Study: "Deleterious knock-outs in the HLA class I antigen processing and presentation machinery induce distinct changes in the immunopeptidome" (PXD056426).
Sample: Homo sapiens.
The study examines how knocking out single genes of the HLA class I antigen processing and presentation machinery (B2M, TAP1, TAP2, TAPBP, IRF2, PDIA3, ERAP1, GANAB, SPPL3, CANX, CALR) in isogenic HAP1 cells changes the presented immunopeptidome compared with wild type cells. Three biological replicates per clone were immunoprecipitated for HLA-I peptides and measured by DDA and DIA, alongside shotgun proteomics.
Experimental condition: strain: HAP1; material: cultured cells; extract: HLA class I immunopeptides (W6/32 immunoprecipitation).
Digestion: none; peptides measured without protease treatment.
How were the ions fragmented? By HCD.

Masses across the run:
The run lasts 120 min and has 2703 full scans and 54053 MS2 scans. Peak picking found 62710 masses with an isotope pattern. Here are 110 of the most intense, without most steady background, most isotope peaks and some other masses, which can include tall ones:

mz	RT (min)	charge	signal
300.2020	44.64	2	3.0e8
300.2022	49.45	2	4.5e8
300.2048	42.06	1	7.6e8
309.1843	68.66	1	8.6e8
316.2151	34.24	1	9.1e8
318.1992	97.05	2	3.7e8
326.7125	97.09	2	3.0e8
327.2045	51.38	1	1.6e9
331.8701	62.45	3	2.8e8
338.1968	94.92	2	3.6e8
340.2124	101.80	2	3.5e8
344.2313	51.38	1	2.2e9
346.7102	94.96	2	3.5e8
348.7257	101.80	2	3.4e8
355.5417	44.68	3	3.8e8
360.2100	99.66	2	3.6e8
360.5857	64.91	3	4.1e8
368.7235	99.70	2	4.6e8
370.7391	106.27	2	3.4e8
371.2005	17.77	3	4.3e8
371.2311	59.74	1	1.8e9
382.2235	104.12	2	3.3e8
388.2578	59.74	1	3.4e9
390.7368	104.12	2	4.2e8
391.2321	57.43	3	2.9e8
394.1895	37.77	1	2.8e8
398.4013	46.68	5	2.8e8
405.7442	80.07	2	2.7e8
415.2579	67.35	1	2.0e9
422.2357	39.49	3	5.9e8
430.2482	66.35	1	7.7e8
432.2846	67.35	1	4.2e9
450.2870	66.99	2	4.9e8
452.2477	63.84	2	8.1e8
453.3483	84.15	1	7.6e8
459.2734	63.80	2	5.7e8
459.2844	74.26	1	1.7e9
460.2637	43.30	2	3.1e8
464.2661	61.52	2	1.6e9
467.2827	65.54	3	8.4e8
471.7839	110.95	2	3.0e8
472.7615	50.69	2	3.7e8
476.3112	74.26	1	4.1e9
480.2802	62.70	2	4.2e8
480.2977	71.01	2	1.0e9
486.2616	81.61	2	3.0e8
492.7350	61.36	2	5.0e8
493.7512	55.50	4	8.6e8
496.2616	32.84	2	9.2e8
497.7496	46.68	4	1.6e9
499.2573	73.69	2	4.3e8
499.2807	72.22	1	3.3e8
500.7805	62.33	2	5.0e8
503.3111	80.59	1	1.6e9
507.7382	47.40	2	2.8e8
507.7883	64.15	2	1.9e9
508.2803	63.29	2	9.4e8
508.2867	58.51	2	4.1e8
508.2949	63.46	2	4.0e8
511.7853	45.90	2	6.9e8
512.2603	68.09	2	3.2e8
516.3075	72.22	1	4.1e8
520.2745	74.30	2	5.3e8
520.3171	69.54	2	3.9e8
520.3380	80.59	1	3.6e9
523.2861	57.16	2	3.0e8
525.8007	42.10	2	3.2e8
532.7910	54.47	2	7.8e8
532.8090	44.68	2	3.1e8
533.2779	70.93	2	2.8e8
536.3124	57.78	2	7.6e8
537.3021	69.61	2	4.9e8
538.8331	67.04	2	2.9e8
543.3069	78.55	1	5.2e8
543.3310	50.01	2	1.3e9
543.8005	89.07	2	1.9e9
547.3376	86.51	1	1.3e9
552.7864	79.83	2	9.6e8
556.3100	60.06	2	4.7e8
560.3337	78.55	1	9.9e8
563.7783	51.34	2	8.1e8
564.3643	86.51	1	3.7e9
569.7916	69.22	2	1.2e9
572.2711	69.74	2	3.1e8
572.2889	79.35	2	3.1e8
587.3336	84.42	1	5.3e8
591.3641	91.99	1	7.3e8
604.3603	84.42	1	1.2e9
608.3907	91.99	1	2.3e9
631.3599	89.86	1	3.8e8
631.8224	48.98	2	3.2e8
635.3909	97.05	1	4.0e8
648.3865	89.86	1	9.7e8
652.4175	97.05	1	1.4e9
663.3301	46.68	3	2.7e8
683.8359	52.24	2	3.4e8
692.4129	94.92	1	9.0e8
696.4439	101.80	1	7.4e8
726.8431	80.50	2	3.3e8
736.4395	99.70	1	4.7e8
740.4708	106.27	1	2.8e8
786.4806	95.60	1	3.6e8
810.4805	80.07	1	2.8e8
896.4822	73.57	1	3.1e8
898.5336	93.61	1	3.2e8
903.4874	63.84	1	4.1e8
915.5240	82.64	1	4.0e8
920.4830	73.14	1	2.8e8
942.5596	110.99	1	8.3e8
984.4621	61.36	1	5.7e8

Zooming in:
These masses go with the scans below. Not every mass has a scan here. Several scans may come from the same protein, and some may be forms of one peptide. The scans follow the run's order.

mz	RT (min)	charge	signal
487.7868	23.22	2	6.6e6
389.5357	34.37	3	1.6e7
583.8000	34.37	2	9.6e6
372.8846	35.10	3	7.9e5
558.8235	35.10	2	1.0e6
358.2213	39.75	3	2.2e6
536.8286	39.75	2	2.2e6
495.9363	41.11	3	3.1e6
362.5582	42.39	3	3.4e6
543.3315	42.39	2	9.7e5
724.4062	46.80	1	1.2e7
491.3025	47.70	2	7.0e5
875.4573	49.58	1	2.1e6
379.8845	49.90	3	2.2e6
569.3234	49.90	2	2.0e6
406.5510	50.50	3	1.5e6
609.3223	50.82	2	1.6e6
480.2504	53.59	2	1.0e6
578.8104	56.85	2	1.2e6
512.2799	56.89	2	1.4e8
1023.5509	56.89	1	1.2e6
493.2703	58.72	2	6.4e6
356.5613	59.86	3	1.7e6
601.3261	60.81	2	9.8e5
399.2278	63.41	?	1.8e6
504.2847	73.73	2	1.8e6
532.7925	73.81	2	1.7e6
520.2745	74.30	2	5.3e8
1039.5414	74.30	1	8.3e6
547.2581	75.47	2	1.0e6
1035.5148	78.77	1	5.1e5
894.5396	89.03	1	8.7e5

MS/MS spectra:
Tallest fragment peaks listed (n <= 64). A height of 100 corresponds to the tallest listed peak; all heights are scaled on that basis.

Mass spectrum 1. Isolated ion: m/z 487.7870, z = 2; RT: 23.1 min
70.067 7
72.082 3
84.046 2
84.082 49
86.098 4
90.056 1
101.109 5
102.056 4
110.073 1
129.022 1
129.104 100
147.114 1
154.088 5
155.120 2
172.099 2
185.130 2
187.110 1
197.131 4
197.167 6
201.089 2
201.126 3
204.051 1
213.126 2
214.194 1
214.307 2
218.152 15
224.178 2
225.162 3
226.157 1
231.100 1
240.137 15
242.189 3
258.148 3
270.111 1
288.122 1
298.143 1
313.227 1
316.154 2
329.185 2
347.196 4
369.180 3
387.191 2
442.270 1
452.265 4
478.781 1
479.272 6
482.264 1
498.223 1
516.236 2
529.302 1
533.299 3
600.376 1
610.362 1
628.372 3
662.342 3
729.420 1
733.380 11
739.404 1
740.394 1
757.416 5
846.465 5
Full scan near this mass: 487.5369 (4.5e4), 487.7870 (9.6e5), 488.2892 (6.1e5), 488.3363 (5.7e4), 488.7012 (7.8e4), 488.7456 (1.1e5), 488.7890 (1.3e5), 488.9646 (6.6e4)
Peptide call: KLAESVEKA
Estimated probability: 99%
Protein: FACT complex subunit SPT16 (SUPT16H, Q9Y5B9)
Annotated peaks: 90.056 is y1; 218.152 is y2; 347.196 is y3; 533.299 is y5; 662.342 is y6; 733.380 is y7; 846.465 is y8; 242.189 is b2; 313.227 is b3; 442.270 is b4; 529.302 is b5; 628.372 is b6; 757.416 is b7; 201.126 is y2-NH3; 329.185 is y3-H2O; 258.148 is y5-H2O(2+); 224.178 is b2-H2O; 225.162 is b2-NH3; 213.126 is b4-NH3(2+); 610.362 is b6-H2O; 739.404 is b7-H2O; 740.394 is b7-NH3; 101.109 is a1; 214.194 is a2; 600.376 is a6; 729.420 is a7; 478.781 is precursor-H2O(2+); 479.272 is precursor-NH3(2+); 270.111 is internal AES-H2O; 288.122 is internal AES; 298.143 is internal ESV-H2O; 316.154 is internal ESV; 387.191 is internal AESV; 72.082 is imm(V); 84.046 is imm(E-H2O); 84.082 is imm(K-NH3); 86.098 is imm(L/I); 102.056 is imm(E)

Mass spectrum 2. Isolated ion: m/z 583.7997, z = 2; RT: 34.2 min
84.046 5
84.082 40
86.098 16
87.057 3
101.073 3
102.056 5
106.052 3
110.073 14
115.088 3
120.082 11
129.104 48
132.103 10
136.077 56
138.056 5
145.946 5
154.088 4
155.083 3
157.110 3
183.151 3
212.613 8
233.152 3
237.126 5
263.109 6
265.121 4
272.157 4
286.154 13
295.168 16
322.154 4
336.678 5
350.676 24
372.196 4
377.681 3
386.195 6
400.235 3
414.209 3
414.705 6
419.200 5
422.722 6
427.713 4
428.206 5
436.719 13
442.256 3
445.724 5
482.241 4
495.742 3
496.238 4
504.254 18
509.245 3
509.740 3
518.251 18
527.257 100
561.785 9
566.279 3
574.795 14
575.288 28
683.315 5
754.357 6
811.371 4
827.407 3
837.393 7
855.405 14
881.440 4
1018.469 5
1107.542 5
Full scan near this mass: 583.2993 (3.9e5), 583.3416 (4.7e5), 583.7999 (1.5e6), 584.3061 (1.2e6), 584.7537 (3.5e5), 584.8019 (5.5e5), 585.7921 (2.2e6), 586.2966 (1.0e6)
Peptide call: REREEATYL
Estimated probability: 99%
Protein: Kinesin-like protein KIF1A (KIF1A, Q12756)
Annotated peaks: 132.103 is y1; 295.168 is y2; 881.440 is y7; 286.154 is b2; 442.256 is b3; 350.676 is b5(2+); 386.195 is b6(2+); 436.719 is b7(2+); 518.251 is b8(2+); 683.315 is b5-NH3; 754.357 is b6-NH3; 377.681 is b6-NH3(2+); 855.405 is b7-NH3; 427.713 is b7-H2O(2+); 428.206 is b7-NH3(2+); 1018.469 is b8-NH3; 509.245 is b8-H2O(2+); 509.740 is b8-NH3(2+); 574.795 is precursor-H2O(2+); 575.288 is precursor-NH3(2+); 237.126 is internal TY-CO; 265.121 is internal TY; 84.046 is imm(E-H2O); 86.098 is imm(L/I); 102.056 is imm(E); 136.077 is imm(Y)

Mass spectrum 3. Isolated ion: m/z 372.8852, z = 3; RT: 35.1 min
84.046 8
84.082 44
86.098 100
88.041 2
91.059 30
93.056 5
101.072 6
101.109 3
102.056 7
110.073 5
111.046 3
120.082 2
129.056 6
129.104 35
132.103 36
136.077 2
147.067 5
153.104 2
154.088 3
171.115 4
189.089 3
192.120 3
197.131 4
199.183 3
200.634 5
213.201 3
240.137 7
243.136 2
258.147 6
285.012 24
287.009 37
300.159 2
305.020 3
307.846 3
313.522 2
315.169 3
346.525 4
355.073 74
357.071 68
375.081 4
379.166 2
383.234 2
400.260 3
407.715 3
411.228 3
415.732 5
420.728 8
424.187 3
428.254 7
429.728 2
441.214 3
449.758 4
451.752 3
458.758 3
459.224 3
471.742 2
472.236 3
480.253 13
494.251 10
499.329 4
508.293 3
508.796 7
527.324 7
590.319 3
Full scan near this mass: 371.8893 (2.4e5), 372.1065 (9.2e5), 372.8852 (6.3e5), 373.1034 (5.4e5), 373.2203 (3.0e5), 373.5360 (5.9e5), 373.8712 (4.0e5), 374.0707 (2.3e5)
Peptide call: KEGIVKQDSL
Estimated probability: 99%
Protein: FACT complex subunit SPT16 (SUPT16H, Q9Y5B9)
Annotated peaks: 132.103 is y1; 590.319 is y5; 258.147 is b2; 315.169 is b3; 428.254 is b4; 527.324 is b5; 449.758 is b8(2+); 240.137 is b2-H2O; 411.228 is b4-NH3; 383.234 is b7-H2O(2+); 101.109 is a1; 400.260 is a4; 499.329 is a5; 300.159 is internal EGI; 459.224 is internal KQDS; 84.046 is imm(E-H2O); 84.082 is imm(K-NH3); 86.098 is imm(L/I); 88.041 is imm(D); 101.072 is imm(Q); 102.056 is imm(E)

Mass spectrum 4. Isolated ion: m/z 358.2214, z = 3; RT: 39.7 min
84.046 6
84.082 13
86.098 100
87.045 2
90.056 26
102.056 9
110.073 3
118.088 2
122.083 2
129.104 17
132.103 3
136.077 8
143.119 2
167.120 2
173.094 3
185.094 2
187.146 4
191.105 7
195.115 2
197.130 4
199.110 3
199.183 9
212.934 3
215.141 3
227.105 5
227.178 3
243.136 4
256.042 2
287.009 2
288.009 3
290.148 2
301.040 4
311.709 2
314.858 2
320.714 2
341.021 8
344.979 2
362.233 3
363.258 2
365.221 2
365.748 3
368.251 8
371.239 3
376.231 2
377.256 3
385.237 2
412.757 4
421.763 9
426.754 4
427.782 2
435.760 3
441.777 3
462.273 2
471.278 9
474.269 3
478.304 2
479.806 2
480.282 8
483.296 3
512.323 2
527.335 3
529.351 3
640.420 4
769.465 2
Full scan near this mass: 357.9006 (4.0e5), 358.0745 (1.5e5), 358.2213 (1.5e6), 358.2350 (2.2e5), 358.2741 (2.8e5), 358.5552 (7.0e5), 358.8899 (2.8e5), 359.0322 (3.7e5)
Peptide call: LLREKLETA
Estimated probability: 85%
Alternative assignments: IKRELELTA (15%)
Protein: Kinesin-like protein KIF1A (KIF1A, Q12756)
Annotated peaks under the best match: 90.056 is y1; 191.105 is y2; 480.282 is y8(2+); 227.178 is b2; 512.323 is b4; 640.420 is b5; 320.714 is b5(2+); 377.256 is b6(2+); 441.777 is b7(2+); 173.094 is y2-H2O; 471.278 is y8-H2O(2+); 311.709 is b5-H2O(2+); 368.251 is b6-H2O(2+); 483.296 is b8-H2O(2+); 199.183 is a2; 215.141 is internal LE-CO; 243.136 is internal LE; 527.335 is internal LREK; 84.046 is imm(E-H2O); 84.082 is imm(K-NH3); 86.098 is imm(L/I); 102.056 is imm(E)

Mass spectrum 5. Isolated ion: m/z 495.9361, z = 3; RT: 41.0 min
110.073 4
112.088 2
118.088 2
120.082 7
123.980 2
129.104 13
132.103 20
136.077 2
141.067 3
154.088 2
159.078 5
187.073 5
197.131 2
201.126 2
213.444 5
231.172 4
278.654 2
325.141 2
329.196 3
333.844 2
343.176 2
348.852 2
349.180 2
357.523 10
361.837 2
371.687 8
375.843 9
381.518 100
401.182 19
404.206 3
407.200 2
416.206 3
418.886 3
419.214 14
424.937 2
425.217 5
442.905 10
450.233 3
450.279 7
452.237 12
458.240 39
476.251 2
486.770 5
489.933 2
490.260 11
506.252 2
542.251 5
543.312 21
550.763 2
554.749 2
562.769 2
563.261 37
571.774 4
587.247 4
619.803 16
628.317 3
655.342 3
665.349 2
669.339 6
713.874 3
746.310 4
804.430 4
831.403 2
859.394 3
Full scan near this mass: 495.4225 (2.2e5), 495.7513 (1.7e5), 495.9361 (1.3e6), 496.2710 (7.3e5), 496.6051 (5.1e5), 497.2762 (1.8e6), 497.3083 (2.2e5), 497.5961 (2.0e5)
Peptide call: REDGERRQDIVL
Estimated probability: 99%
Protein: Kinesin-like protein KIF1A (KIF1A, Q12756)
Annotated peaks: 132.103 is y1; 231.172 is y2; 450.279 is y7(2+); 543.312 is y9(2+); 665.349 is y11(2+); 401.182 is b3; 587.247 is b5; 450.233 is b7(2+); 571.774 is b9(2+); 628.317 is b10(2+); 562.769 is b9-H2O(2+); 563.261 is b9-NH3(2+); 619.803 is b10-NH3(2+); 669.339 is b11-NH3(2+); 489.933 is precursor-H2O(3+); 490.260 is precursor-NH3(3+); 343.176 is internal GER; 112.088 is imm(R-NH3)

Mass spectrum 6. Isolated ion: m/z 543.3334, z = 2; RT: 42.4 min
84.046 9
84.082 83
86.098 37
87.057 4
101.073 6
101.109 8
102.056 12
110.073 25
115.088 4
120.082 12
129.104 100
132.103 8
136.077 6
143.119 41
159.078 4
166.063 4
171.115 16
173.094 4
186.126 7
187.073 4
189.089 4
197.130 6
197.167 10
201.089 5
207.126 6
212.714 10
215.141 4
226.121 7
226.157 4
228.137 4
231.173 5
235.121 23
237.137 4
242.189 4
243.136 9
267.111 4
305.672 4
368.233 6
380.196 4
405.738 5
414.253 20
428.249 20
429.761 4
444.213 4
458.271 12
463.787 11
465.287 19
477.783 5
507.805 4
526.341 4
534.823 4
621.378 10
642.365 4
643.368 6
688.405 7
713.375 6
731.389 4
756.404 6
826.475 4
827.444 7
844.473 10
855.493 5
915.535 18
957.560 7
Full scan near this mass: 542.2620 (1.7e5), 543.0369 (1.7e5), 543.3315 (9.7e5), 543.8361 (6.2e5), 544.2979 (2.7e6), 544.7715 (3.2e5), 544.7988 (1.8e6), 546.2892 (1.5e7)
Peptide call: KLIEHPHVL
Estimated probability: 99%
Protein: Serine/threonine-protein kinase BRSK1 (BRSK1, Q8TDC3) (or a close relative)
Annotated peaks: 132.103 is y1; 231.173 is y2; 368.233 is y3; 465.287 is y4; 731.389 is y6; 844.473 is y7; 957.560 is y8; 242.189 is b2; 621.378 is b5; 855.493 is b7; 428.249 is b7(2+); 477.783 is b8(2+); 713.375 is y6-H2O; 101.109 is a1; 534.823 is precursor-NH3(2+); 380.196 is internal IEH; 84.046 is imm(E-H2O); 84.082 is imm(K-NH3); 86.098 is imm(L/I); 102.056 is imm(E); 110.073 is imm(H)

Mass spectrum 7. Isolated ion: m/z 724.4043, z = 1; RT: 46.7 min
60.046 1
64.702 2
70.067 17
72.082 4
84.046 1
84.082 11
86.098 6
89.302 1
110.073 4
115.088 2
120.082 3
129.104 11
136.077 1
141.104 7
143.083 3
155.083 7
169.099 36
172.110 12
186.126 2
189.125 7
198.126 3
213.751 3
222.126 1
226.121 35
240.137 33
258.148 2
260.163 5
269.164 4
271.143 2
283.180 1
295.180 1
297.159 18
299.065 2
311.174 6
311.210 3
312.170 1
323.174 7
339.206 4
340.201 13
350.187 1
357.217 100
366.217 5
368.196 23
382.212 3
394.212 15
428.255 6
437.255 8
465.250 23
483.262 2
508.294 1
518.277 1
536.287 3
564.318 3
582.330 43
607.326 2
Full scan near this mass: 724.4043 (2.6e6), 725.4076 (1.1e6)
Peptide call: AAPGAPAAV
Estimated probability: 99%
Protein: Tumor suppressor ARF (CDKN2A, Q8N726)
Annotated peaks: 189.125 is y2; 260.163 is y3; 357.217 is y4; 428.255 is y5; 582.330 is y7; 143.083 is b2; 240.137 is b3; 297.159 is b4; 368.196 is b5; 465.250 is b6; 536.287 is b7; 607.326 is b8; 339.206 is y4-H2O; 350.187 is b5-H2O; 518.277 is b7-H2O; 115.088 is a2; 269.164 is a4; 340.201 is a5; 437.255 is a6; 508.294 is a7; 141.104 is internal AP-CO; 155.083 is internal PG; 169.099 is internal AP; 226.121 is internal APG; 311.174 is internal APAA; 323.174 is internal PGAP; 394.212 is internal PGAPA; 70.067 is imm(P); 72.082 is imm(V)

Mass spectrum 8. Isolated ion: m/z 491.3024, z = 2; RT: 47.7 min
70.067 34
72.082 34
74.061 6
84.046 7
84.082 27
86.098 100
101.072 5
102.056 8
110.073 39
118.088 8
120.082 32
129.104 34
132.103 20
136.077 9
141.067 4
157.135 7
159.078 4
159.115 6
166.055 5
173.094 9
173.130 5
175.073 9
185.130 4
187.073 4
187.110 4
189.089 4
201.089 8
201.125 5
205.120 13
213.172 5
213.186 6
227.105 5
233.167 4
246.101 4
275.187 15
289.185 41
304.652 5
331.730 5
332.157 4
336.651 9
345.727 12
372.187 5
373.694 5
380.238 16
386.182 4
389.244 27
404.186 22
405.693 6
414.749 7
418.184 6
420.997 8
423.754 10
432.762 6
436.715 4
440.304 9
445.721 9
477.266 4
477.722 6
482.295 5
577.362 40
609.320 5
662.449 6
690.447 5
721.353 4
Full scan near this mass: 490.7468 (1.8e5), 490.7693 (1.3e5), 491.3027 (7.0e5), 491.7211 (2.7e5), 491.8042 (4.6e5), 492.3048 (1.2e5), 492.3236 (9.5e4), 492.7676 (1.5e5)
Peptide call: RILGHLSSV
Estimated probability: 50%
Alternative assignments: AHRLVLSSV (25%); anything else (25%)
Protein: Bromodomain and WD repeat-containing protein 3 (BRWD3, Q6RI45) (or a close relative), if the peptide is right
Annotated peaks under the best match: 118.088 is y1; 205.120 is y2; 440.304 is b4; 577.362 is b5; 289.185 is b5(2+); 690.447 is b6; 345.727 is b6(2+); 389.244 is b7(2+); 432.762 is b8(2+); 187.110 is y2-H2O; 380.238 is b7-H2O(2+); 423.754 is b8-H2O(2+); 662.449 is a6; 482.295 is precursor-H2O(2+); 173.130 is internal LS-CO; 175.073 is internal SS; 201.125 is internal LS; 72.082 is imm(V); 86.098 is imm(L/I); 110.073 is imm(H)

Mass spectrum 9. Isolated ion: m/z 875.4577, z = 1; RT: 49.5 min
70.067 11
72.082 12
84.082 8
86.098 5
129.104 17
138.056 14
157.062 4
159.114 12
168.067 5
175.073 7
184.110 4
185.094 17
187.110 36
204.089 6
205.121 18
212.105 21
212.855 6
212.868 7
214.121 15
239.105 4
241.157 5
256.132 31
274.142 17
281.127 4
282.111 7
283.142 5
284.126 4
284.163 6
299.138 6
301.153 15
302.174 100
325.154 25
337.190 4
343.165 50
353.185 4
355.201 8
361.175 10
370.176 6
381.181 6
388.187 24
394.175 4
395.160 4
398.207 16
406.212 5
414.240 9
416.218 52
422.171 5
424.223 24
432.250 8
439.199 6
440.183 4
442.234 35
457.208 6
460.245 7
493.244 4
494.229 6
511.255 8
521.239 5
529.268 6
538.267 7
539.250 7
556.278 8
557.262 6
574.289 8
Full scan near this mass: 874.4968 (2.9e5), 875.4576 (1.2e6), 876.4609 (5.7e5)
Peptide call: SVSSVNPSV
Estimated probability: 99%
Protein: Golgin subfamily A member 5 (GOLGA5, Q8TBA6)
Annotated peaks: 205.121 is y2; 302.174 is y3; 416.218 is y4; 187.110 is b2; 274.142 is b3; 361.175 is b4; 460.245 is b5; 574.289 is b6; 284.163 is y3-H2O; 398.207 is y4-H2O; 343.165 is b4-H2O; 442.234 is b5-H2O; 556.278 is b6-H2O; 557.262 is b6-NH3; 159.114 is a2; 432.250 is a5; 157.062 is internal SS-H2O; 175.073 is internal SS; 184.110 is internal NP-CO; 185.094 is internal PS; 212.105 is internal NP; 214.121 is internal VN; 281.127 is internal NPS-H2O; 283.142 is internal SVN-H2O; 299.138 is internal NPS; 301.153 is internal SVN; 388.187 is internal SSVN; 70.067 is imm(P); 72.082 is imm(V)

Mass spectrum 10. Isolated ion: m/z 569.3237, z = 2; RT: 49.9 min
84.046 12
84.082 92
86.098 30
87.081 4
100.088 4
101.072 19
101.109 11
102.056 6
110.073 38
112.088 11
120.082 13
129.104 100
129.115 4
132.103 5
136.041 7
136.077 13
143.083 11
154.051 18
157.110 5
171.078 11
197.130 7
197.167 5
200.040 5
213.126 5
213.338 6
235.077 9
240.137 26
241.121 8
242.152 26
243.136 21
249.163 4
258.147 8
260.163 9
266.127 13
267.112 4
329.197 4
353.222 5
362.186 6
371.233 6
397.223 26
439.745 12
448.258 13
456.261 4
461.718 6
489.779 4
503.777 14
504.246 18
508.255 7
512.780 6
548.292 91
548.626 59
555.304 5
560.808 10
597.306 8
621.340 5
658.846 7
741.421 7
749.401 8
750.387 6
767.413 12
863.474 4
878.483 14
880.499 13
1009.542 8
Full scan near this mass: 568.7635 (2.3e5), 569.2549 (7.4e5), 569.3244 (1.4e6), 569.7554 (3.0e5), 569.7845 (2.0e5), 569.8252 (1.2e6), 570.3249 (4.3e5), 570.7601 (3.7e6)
Peptide call: KELGLAEHQL
Estimated probability: 99%
Protein: Integrator complex subunit 11 (INTS11, Q5TA45)
Annotated peaks: 132.103 is y1; 260.163 is y2; 397.223 is y3; 597.306 is y5; 767.413 is y7; 880.499 is y8; 1009.542 is y9; 258.147 is b2; 371.233 is b3; 741.421 is b7; 878.483 is b8; 439.745 is b8(2+); 503.777 is b9(2+); 242.152 is y2-H2O; 243.136 is y2-NH3; 508.255 is y4-H2O; 749.401 is y7-H2O; 750.387 is y7-NH3; 863.474 is y8-NH3; 240.137 is b2-H2O; 241.121 is b2-NH3; 353.222 is b3-H2O; 101.109 is a1; 560.808 is precursor-NH3(2+); 84.046 is imm(E-H2O); 84.082 is imm(K-NH3); 86.098 is imm(L/I); 101.072 is imm(Q); 102.056 is imm(E); 110.073 is imm(H)

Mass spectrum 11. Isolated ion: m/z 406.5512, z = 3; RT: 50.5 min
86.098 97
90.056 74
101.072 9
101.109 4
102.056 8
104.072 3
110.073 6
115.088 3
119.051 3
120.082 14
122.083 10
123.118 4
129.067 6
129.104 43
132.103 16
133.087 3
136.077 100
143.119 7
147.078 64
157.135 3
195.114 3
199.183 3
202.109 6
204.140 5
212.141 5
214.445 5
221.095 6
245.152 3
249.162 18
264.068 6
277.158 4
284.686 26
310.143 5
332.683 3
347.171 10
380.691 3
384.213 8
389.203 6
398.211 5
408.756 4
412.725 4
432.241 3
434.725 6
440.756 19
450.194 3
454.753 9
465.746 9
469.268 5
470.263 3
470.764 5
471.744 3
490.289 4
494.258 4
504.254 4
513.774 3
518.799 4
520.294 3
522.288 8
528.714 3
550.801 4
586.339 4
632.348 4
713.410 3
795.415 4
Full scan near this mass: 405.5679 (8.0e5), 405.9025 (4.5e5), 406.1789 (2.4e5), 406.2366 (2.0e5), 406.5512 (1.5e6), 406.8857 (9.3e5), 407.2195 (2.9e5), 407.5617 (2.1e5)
Peptide call: KM(ox)LDKYIYGA
Estimated probability: 99%
Protein: Ras-related protein Rab-28 (RAB28, P51157)
Annotated peaks: 90.056 is y1; 147.078 is y2; 310.143 is y3; 195.114 is b3(2+); 504.254 is b4; 632.348 is b5; 795.415 is b6; 398.211 is b6(2+); 454.753 is b7(2+); 129.067 is y2-H2O; 212.141 is b2-CH4SO; 389.203 is b6-H2O(2+); 101.109 is a1; 221.095 is internal YG; 249.162 is internal YI-CO; 277.158 is internal YI; 86.098 is imm(L/I); 136.077 is imm(Y)

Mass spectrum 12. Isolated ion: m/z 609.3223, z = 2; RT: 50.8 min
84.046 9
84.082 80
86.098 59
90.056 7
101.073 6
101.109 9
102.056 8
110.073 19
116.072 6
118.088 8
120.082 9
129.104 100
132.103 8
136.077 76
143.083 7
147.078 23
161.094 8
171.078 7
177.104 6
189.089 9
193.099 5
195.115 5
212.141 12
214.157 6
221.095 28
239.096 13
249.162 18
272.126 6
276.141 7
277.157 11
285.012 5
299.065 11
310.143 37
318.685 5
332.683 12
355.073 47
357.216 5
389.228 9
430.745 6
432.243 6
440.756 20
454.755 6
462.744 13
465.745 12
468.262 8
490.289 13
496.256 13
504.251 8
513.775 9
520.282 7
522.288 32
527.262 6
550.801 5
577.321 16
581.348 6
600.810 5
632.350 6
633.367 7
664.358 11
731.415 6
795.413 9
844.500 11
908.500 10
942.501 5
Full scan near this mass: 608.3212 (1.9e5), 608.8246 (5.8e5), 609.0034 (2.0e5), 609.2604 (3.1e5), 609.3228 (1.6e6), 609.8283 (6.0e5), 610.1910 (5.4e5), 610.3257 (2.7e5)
The same neutral mass as scan 11, in a different charge state and at about the same time. Shared peaks include scan 11's b4, b5, b6, b7(2+), y1, y2 and y3.
Peptide call: KM(ox)LDKYIYGA
Estimated probability: 99%
Protein: Ras-related protein Rab-28 (RAB28, P51157)
Annotated peaks: 90.056 is y1; 147.078 is y2; 310.143 is y3; 942.501 is y8; 276.141 is b2; 389.228 is b3; 504.251 is b4; 632.350 is b5; 795.413 is b6; 908.500 is b7; 454.755 is b7(2+); 462.744 is y8-H2O(2+); 212.141 is b2-CH4SO; 731.415 is b6-CH4SO; 844.500 is b7-CH4SO; 101.109 is a1; 577.321 is precursor-CH4SO(2+); 600.810 is precursor-NH3(2+); 357.216 is internal LDK; 520.282 is internal LDKY; 84.082 is imm(K-NH3); 86.098 is imm(L/I); 136.077 is imm(Y)

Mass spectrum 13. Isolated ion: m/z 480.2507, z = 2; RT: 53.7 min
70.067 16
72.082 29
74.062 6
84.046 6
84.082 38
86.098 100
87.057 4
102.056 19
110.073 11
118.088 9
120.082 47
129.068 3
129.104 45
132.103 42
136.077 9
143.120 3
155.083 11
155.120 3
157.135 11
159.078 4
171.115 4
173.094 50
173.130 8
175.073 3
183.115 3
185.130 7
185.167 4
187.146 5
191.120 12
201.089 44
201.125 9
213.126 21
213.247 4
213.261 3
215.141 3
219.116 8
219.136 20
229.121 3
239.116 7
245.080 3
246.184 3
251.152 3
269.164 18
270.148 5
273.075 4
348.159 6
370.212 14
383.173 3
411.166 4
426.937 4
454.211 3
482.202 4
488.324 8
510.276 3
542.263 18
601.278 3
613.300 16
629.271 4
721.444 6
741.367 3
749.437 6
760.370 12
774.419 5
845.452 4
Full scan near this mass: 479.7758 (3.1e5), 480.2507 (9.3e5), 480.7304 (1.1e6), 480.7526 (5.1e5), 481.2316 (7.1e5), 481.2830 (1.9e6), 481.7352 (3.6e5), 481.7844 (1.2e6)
Peptide call: KAFYSGSSL
Estimated probability: 98%
Protein: Zinc finger protein 345 (ZNF345, Q14585)
Annotated peaks: 132.103 is y1; 219.136 is y2; 613.300 is y6; 760.370 is y7; 510.276 is b4; 741.367 is b7; 201.125 is y2-H2O; 183.115 is b2-NH3; 84.082 is imm(K-NH3); 86.098 is imm(L/I); 120.082 is imm(F); 136.077 is imm(Y)

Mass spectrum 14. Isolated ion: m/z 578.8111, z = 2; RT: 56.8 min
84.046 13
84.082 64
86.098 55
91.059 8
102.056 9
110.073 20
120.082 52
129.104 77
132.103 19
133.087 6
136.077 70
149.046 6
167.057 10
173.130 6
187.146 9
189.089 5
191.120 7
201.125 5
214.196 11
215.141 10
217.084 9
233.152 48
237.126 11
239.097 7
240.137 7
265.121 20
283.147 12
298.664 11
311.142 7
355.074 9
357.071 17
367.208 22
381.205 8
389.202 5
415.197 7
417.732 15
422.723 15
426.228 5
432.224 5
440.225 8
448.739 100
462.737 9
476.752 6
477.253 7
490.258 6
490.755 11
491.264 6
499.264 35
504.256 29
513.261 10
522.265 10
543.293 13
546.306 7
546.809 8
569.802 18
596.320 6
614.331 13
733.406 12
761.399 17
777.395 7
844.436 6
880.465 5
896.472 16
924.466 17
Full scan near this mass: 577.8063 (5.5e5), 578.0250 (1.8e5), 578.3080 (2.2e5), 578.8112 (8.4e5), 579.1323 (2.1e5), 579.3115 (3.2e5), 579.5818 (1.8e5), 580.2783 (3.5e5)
Peptide call: REEKAFYTL
Estimated probability: 99%
Protein: Cadherin-10 (CDH10, Q9Y6N8)
Annotated peaks: 132.103 is y1; 233.152 is y2; 415.197 is b3; 543.293 is b4; 614.331 is b5; 761.399 is b6; 381.205 is b6(2+); 924.466 is b7; 462.737 is b7(2+); 513.261 is b8(2+); 215.141 is y2-H2O; 596.320 is b5-H2O; 298.664 is b5-H2O(2+); 504.256 is b8-H2O(2+); 733.406 is a6; 896.472 is a7; 569.802 is precursor-H2O(2+); 84.046 is imm(E-H2O); 84.082 is imm(K-NH3); 86.098 is imm(L/I); 102.056 is imm(E); 120.082 is imm(F); 136.077 is imm(Y)

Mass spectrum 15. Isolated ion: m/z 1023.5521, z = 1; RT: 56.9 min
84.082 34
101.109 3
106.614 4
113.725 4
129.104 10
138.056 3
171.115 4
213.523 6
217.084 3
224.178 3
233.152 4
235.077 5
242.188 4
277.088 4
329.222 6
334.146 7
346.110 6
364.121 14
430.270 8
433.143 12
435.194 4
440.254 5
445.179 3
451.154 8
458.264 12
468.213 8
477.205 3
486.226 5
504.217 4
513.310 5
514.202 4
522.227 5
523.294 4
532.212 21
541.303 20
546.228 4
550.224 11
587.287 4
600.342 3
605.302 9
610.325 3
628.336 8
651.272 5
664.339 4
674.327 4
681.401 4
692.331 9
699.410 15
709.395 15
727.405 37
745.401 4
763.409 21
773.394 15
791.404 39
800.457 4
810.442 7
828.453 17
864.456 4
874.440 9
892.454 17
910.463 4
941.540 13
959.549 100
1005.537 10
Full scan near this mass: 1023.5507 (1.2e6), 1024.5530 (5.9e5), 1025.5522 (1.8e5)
Peptide call: KLSEM(ox)SVTL
Estimated probability: 99%
Protein: Kinesin-like protein KIF1A (KIF1A, Q12756)
Annotated peaks: 233.152 is y2; 242.188 is b2; 329.222 is b3; 458.264 is b4; 605.302 is b5; 692.331 is b6; 791.404 is b7; 892.454 is b8; 440.254 is b4-H2O; 541.303 is b5-CH4SO; 587.287 is b5-H2O; 628.336 is b6-CH4SO; 674.327 is b6-H2O; 727.405 is b7-CH4SO; 773.394 is b7-H2O; 828.453 is b8-CH4SO; 874.440 is b8-H2O; 101.109 is a1; 430.270 is a4; 664.339 is a6; 763.409 is a7; 864.456 is a8; 959.549 is precursor-CH4SO; 1005.537 is precursor-H2O; 334.146 is internal M(ox)SV; 346.110 is internal SEM(ox)-H2O; 364.121 is internal SEM(ox); 435.194 is internal M(ox)SVT; 451.154 is internal SEM(ox)S; 477.205 is internal LSEM(ox); 84.082 is imm(K-NH3)

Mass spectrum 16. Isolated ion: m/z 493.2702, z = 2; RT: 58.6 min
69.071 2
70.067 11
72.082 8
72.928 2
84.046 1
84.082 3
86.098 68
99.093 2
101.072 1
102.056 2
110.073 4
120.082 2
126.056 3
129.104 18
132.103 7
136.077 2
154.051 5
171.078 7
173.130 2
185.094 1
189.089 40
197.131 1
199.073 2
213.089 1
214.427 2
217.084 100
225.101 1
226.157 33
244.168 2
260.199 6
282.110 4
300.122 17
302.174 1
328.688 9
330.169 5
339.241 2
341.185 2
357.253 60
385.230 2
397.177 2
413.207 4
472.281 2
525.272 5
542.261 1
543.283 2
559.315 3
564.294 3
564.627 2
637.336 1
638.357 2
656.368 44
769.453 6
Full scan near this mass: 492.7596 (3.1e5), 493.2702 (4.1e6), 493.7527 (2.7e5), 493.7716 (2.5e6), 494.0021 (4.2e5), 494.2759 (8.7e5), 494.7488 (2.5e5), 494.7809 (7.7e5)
Peptide call: SEIPSDPKL
Estimated probability: 99%
Protein: Dedicator of cytokinesis protein 7 (DOCK7, Q96N67)
Annotated peaks: 132.103 is y1; 260.199 is y2; 357.253 is y3; 472.281 is y4; 559.315 is y5; 656.368 is y6; 328.688 is y6(2+); 769.453 is y7; 385.230 is y7(2+); 217.084 is b2; 330.169 is b3; 339.241 is y3-H2O; 638.357 is y6-H2O; 199.073 is b2-H2O; 189.089 is a2; 302.174 is a3; 185.094 is internal PS; 213.089 is internal DP; 226.157 is internal PK; 282.110 is internal PSD-H2O; 300.122 is internal PSD; 341.185 is internal DPK; 397.177 is internal PSDP; 413.207 is internal IPSD; 525.272 is internal PSDPK; 70.067 is imm(P); 84.046 is imm(E-H2O); 84.082 is imm(K-NH3); 86.098 is imm(L/I); 102.056 is imm(E)

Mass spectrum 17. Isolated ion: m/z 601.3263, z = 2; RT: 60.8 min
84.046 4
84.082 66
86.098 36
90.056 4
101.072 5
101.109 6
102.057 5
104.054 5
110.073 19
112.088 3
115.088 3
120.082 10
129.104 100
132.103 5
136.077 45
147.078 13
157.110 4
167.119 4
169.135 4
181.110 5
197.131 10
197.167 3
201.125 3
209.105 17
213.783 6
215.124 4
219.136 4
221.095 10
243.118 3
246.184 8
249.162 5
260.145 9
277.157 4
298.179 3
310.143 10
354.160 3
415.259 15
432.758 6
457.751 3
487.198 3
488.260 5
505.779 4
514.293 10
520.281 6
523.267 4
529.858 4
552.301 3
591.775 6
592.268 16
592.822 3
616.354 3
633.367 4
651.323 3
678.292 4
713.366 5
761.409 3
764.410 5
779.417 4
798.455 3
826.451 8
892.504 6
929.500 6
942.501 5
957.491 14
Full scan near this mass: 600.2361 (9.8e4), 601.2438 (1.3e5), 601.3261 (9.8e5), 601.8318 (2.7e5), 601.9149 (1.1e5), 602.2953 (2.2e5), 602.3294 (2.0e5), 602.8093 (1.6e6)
Relative to scan 12, this peptide measures about 15.99 Da lighter. The peaks in common include that scan's y1, y2, y3 and y8. Shifted by that mass: that scan's b2 to 260.145, b4 to 488.260, b5 to 616.354, b6 to 779.417, b7 to 892.504.
Peptide call: KMLDKYIYGA
Estimated probability: 99%
Protein: Ras-related protein Rab-28 (RAB28, P51157)
Annotated peaks: 90.056 is y1; 147.078 is y2; 310.143 is y3; 942.501 is y8; 260.145 is b2; 488.260 is b4; 616.354 is b5; 779.417 is b6; 892.504 is b7; 243.118 is b2-NH3; 761.409 is b6-H2O; 101.109 is a1; 520.281 is internal LDKY; 84.082 is imm(K-NH3); 86.098 is imm(L/I); 104.054 is imm(M); 136.077 is imm(Y)

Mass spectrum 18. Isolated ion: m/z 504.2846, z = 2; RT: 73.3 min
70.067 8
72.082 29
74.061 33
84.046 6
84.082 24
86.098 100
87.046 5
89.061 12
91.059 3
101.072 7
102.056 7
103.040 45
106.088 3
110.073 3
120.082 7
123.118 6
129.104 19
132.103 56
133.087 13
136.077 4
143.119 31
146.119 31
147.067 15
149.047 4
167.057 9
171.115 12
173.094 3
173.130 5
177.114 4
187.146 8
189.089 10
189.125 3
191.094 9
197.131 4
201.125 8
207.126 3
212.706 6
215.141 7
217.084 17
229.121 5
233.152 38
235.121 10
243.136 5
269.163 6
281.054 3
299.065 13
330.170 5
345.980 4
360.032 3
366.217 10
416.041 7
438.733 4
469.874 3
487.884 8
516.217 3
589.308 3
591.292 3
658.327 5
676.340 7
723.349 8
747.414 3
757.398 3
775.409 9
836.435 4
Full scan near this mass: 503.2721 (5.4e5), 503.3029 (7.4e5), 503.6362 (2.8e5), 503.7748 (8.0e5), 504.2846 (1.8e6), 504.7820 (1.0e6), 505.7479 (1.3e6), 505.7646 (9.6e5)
Relative to scan 15, this peptide measures about 15.99 Da lighter. Shared peaks include that scan's y2. Shifted by that mass: that scan's b5 to 589.308, b6 to 676.340, b7 to 775.409.
Peptide call: KLSEMSVTL
Estimated probability: 90%
Protein: Kinesin-like protein KIF1A (KIF1A, Q12756)
Annotated peaks: 132.103 is y1; 233.152 is y2; 589.308 is b5; 676.340 is b6; 775.409 is b7; 438.733 is b8(2+); 215.141 is y2-H2O; 658.327 is b6-H2O; 757.398 is b7-H2O; 747.414 is a7; 330.170 is internal LSE; 72.082 is imm(V); 74.061 is imm(T); 84.046 is imm(E-H2O); 84.082 is imm(K-NH3); 86.098 is imm(L/I); 102.056 is imm(E)

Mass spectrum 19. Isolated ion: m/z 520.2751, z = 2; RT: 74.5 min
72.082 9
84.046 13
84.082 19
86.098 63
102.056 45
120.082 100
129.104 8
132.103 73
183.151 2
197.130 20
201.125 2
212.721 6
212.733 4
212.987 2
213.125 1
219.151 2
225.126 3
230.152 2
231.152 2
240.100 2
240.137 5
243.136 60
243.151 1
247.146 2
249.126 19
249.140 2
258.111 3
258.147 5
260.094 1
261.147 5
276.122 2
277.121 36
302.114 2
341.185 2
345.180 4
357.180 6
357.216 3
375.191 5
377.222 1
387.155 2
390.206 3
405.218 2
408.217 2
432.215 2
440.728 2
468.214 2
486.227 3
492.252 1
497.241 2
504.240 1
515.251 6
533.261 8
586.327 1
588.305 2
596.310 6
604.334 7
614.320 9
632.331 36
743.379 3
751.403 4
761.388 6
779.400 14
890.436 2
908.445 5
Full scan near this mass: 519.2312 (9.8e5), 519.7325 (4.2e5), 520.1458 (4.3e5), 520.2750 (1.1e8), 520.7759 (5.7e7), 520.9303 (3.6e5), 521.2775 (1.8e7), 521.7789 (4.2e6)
Peptide call: KESSTVFEL
Estimated probability: 99%
Protein: Elongin-B (ELOB, Q15370)
Annotated peaks: 132.103 is y1; 261.147 is y2; 408.217 is y3; 258.147 is b2; 345.180 is b3; 432.215 is b4; 533.261 is b5; 632.331 is b6; 779.400 is b7; 390.206 is b7(2+); 908.445 is b8; 243.136 is y2-H2O; 240.137 is b2-H2O; 515.251 is b5-H2O; 614.320 is b6-H2O; 761.388 is b7-H2O; 890.436 is b8-H2O; 230.152 is a2; 604.334 is a6; 751.403 is a7; 201.125 is internal TV; 219.151 is internal VF-CO; 247.146 is internal VF; 249.126 is internal FE-CO; 258.111 is internal SST-H2O; 276.122 is internal SST; 277.121 is internal FE; 375.191 is internal SSTV; 72.082 is imm(V); 84.046 is imm(E-H2O); 84.082 is imm(K-NH3); 86.098 is imm(L/I); 102.056 is imm(E); 120.082 is imm(F)

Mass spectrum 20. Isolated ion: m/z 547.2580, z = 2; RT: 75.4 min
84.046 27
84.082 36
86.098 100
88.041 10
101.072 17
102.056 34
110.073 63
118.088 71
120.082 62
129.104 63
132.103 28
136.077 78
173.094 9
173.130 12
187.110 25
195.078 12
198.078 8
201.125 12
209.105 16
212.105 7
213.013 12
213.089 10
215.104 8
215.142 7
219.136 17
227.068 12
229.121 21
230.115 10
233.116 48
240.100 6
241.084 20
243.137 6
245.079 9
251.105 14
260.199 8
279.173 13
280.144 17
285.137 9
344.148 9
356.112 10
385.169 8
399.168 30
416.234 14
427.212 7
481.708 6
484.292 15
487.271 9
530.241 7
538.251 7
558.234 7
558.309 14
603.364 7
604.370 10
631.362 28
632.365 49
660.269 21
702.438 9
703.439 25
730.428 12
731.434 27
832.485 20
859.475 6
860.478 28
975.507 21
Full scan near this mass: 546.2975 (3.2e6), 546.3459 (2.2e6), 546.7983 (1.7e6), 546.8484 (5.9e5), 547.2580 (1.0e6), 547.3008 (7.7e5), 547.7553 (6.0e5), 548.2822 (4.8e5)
Peptide call: QEDYAAHFL
Estimated probability: 99%
Protein: Nucleotidyltransferase MB21D2 (MB21D2, Q8IYB1)
Annotated peaks: 132.103 is y1; 279.173 is y2; 416.234 is y3; 487.271 is y4; 558.309 is y5; 481.708 is b8(2+); 240.100 is b2-H2O; 241.084 is b2-NH3; 356.112 is b3-NH3; 660.269 is b6-H2O; 399.168 is b7-H2O(2+); 101.072 is a1; 230.115 is a2; 538.251 is precursor-H2O(2+); 280.144 is internal AAH; 427.212 is internal AAHF; 84.046 is imm(E-H2O); 86.098 is imm(L/I); 88.041 is imm(D); 102.056 is imm(E); 110.073 is imm(H); 120.082 is imm(F); 136.077 is imm(Y)

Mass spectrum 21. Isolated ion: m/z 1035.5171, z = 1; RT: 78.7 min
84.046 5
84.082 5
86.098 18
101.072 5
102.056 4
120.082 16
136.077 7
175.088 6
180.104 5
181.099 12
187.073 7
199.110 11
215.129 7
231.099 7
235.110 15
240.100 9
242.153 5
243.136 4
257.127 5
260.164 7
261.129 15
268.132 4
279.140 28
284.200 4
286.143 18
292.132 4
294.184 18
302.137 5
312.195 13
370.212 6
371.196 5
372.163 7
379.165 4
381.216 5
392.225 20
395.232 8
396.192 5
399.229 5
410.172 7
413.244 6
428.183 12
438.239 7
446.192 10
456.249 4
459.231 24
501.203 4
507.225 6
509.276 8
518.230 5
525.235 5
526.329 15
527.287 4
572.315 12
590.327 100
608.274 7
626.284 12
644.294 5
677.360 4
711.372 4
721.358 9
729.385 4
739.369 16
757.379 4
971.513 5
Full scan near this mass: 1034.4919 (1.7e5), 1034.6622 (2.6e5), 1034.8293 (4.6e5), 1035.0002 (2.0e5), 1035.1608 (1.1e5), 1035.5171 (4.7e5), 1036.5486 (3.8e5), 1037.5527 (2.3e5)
Peptide call: TEAGSPTIM(ox)L
Estimated probability: 99%
Protein: Helicase-like transcription factor (HLTF, Q14527)
Annotated peaks: 279.140 is y2; 392.225 is y3; 590.327 is y5; 677.360 is y6; 231.099 is b2; 302.137 is b3; 446.192 is b5; 644.294 is b7; 757.379 is b8; 261.129 is y2-H2O; 526.329 is y5-CH4SO; 572.315 is y5-H2O; 428.183 is b5-H2O; 525.235 is b6-H2O; 626.284 is b7-H2O; 739.369 is b8-H2O; 729.385 is a8; 971.513 is precursor-CH4SO; 181.099 is internal PT-H2O; 199.110 is internal PT; 268.132 is internal SPT-H2O; 286.143 is internal SPT; 294.184 is internal PTI-H2O; 312.195 is internal PTI; 399.229 is internal SPTI; 459.231 is internal PTIM(ox); 84.046 is imm(E-H2O); 86.098 is imm(L/I); 102.056 is imm(E)

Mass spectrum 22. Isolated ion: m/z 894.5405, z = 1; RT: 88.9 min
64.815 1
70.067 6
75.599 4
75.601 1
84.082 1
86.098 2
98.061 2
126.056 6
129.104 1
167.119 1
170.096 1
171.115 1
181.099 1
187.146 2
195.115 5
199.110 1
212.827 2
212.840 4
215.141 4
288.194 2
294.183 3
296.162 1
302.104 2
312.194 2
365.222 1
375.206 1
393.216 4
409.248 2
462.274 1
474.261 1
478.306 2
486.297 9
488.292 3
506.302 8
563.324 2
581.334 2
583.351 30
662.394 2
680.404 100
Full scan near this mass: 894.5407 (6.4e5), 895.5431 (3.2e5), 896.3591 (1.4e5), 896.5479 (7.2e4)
Peptide call: TIPPPTLGV
Estimated probability: 98%
Protein: Terminal nucleotidyltransferase 4A (TENT4A, Q5XG87)
Annotated peaks: 288.194 is y3; 486.297 is y5; 583.351 is y6; 680.404 is y7; 215.141 is b2; 312.194 is b3; 409.248 is b4; 506.302 is b5; 662.394 is y7-H2O; 488.292 is b5-H2O; 187.146 is a2; 478.306 is a5; 167.119 is internal PP-CO; 171.115 is internal LG; 181.099 is internal PT-H2O; 195.115 is internal PP; 199.110 is internal PT; 296.162 is internal PPT; 393.216 is internal PPPT; 563.324 is internal PPPTLG; 70.067 is imm(P); 86.098 is imm(L/I)

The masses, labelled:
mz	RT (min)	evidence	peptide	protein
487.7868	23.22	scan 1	KLAESVEKA	SUPT16H
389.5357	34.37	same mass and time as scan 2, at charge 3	REREEATYL	KIF1A
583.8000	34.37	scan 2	REREEATYL	KIF1A
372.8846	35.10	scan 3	KEGIVKQDSL	SUPT16H
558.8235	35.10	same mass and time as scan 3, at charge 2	KEGIVKQDSL	SUPT16H
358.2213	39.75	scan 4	LLREKLETA	KIF1A
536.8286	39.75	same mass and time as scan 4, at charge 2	LLREKLETA	KIF1A
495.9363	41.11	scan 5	REDGERRQDIVL	KIF1A
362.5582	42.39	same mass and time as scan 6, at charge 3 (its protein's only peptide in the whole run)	KLIEHPHVL	BRSK1 (or a close relative) (rests on one peptide)
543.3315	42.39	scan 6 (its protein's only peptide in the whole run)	KLIEHPHVL	BRSK1 (or a close relative) (rests on one peptide)
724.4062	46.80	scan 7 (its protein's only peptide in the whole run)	AAPGAPAAV	CDKN2A (rests on one peptide)
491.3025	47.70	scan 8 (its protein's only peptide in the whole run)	RILGHLSSV (only a guess)	BRWD3 (or a close relative), if the peptide is right (rests on one peptide)
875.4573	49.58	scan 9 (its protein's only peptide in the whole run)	SVSSVNPSV	GOLGA5 (rests on one peptide)
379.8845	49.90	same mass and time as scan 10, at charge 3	KELGLAEHQL	INTS11
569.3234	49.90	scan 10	KELGLAEHQL	INTS11
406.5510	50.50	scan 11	KM(ox)LDKYIYGA	RAB28
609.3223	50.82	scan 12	KM(ox)LDKYIYGA	RAB28
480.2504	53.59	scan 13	KAFYSGSSL	ZNF345
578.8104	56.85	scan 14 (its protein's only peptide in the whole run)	REEKAFYTL	CDH10 (rests on one peptide)
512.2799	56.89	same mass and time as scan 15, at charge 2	KLSEM(ox)SVTL	KIF1A
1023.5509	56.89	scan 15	KLSEM(ox)SVTL	KIF1A
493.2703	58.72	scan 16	SEIPSDPKL	DOCK7
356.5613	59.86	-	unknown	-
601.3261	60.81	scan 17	KMLDKYIYGA	RAB28
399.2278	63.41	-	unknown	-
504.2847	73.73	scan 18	KLSEMSVTL	KIF1A
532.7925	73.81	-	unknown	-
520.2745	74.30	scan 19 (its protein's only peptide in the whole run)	KESSTVFEL	ELOB (rests on one peptide)
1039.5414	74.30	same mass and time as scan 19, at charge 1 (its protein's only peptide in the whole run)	KESSTVFEL	ELOB (rests on one peptide)
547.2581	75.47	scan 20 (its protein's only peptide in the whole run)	QEDYAAHFL	MB21D2 (rests on one peptide)
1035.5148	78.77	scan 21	TEAGSPTIM(ox)L	HLTF
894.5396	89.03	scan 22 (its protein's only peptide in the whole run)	TIPPPTLGV	TENT4A (rests on one peptide)

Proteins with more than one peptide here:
- Scans 1 and 3: 2 peptides of FACT complex subunit SPT16 (SUPT16H, Q9Y5B9). These scans cover residues 216-224 and 642-651 of its 1047 residues.
- Scans 2, 4, 5, 15 and 18: 4 peptides of Kinesin-like protein KIF1A (KIF1A, Q12756). These scans cover residues 520-531, 651-659, 1396-1404 and 1480-1488 of its 1690 residues.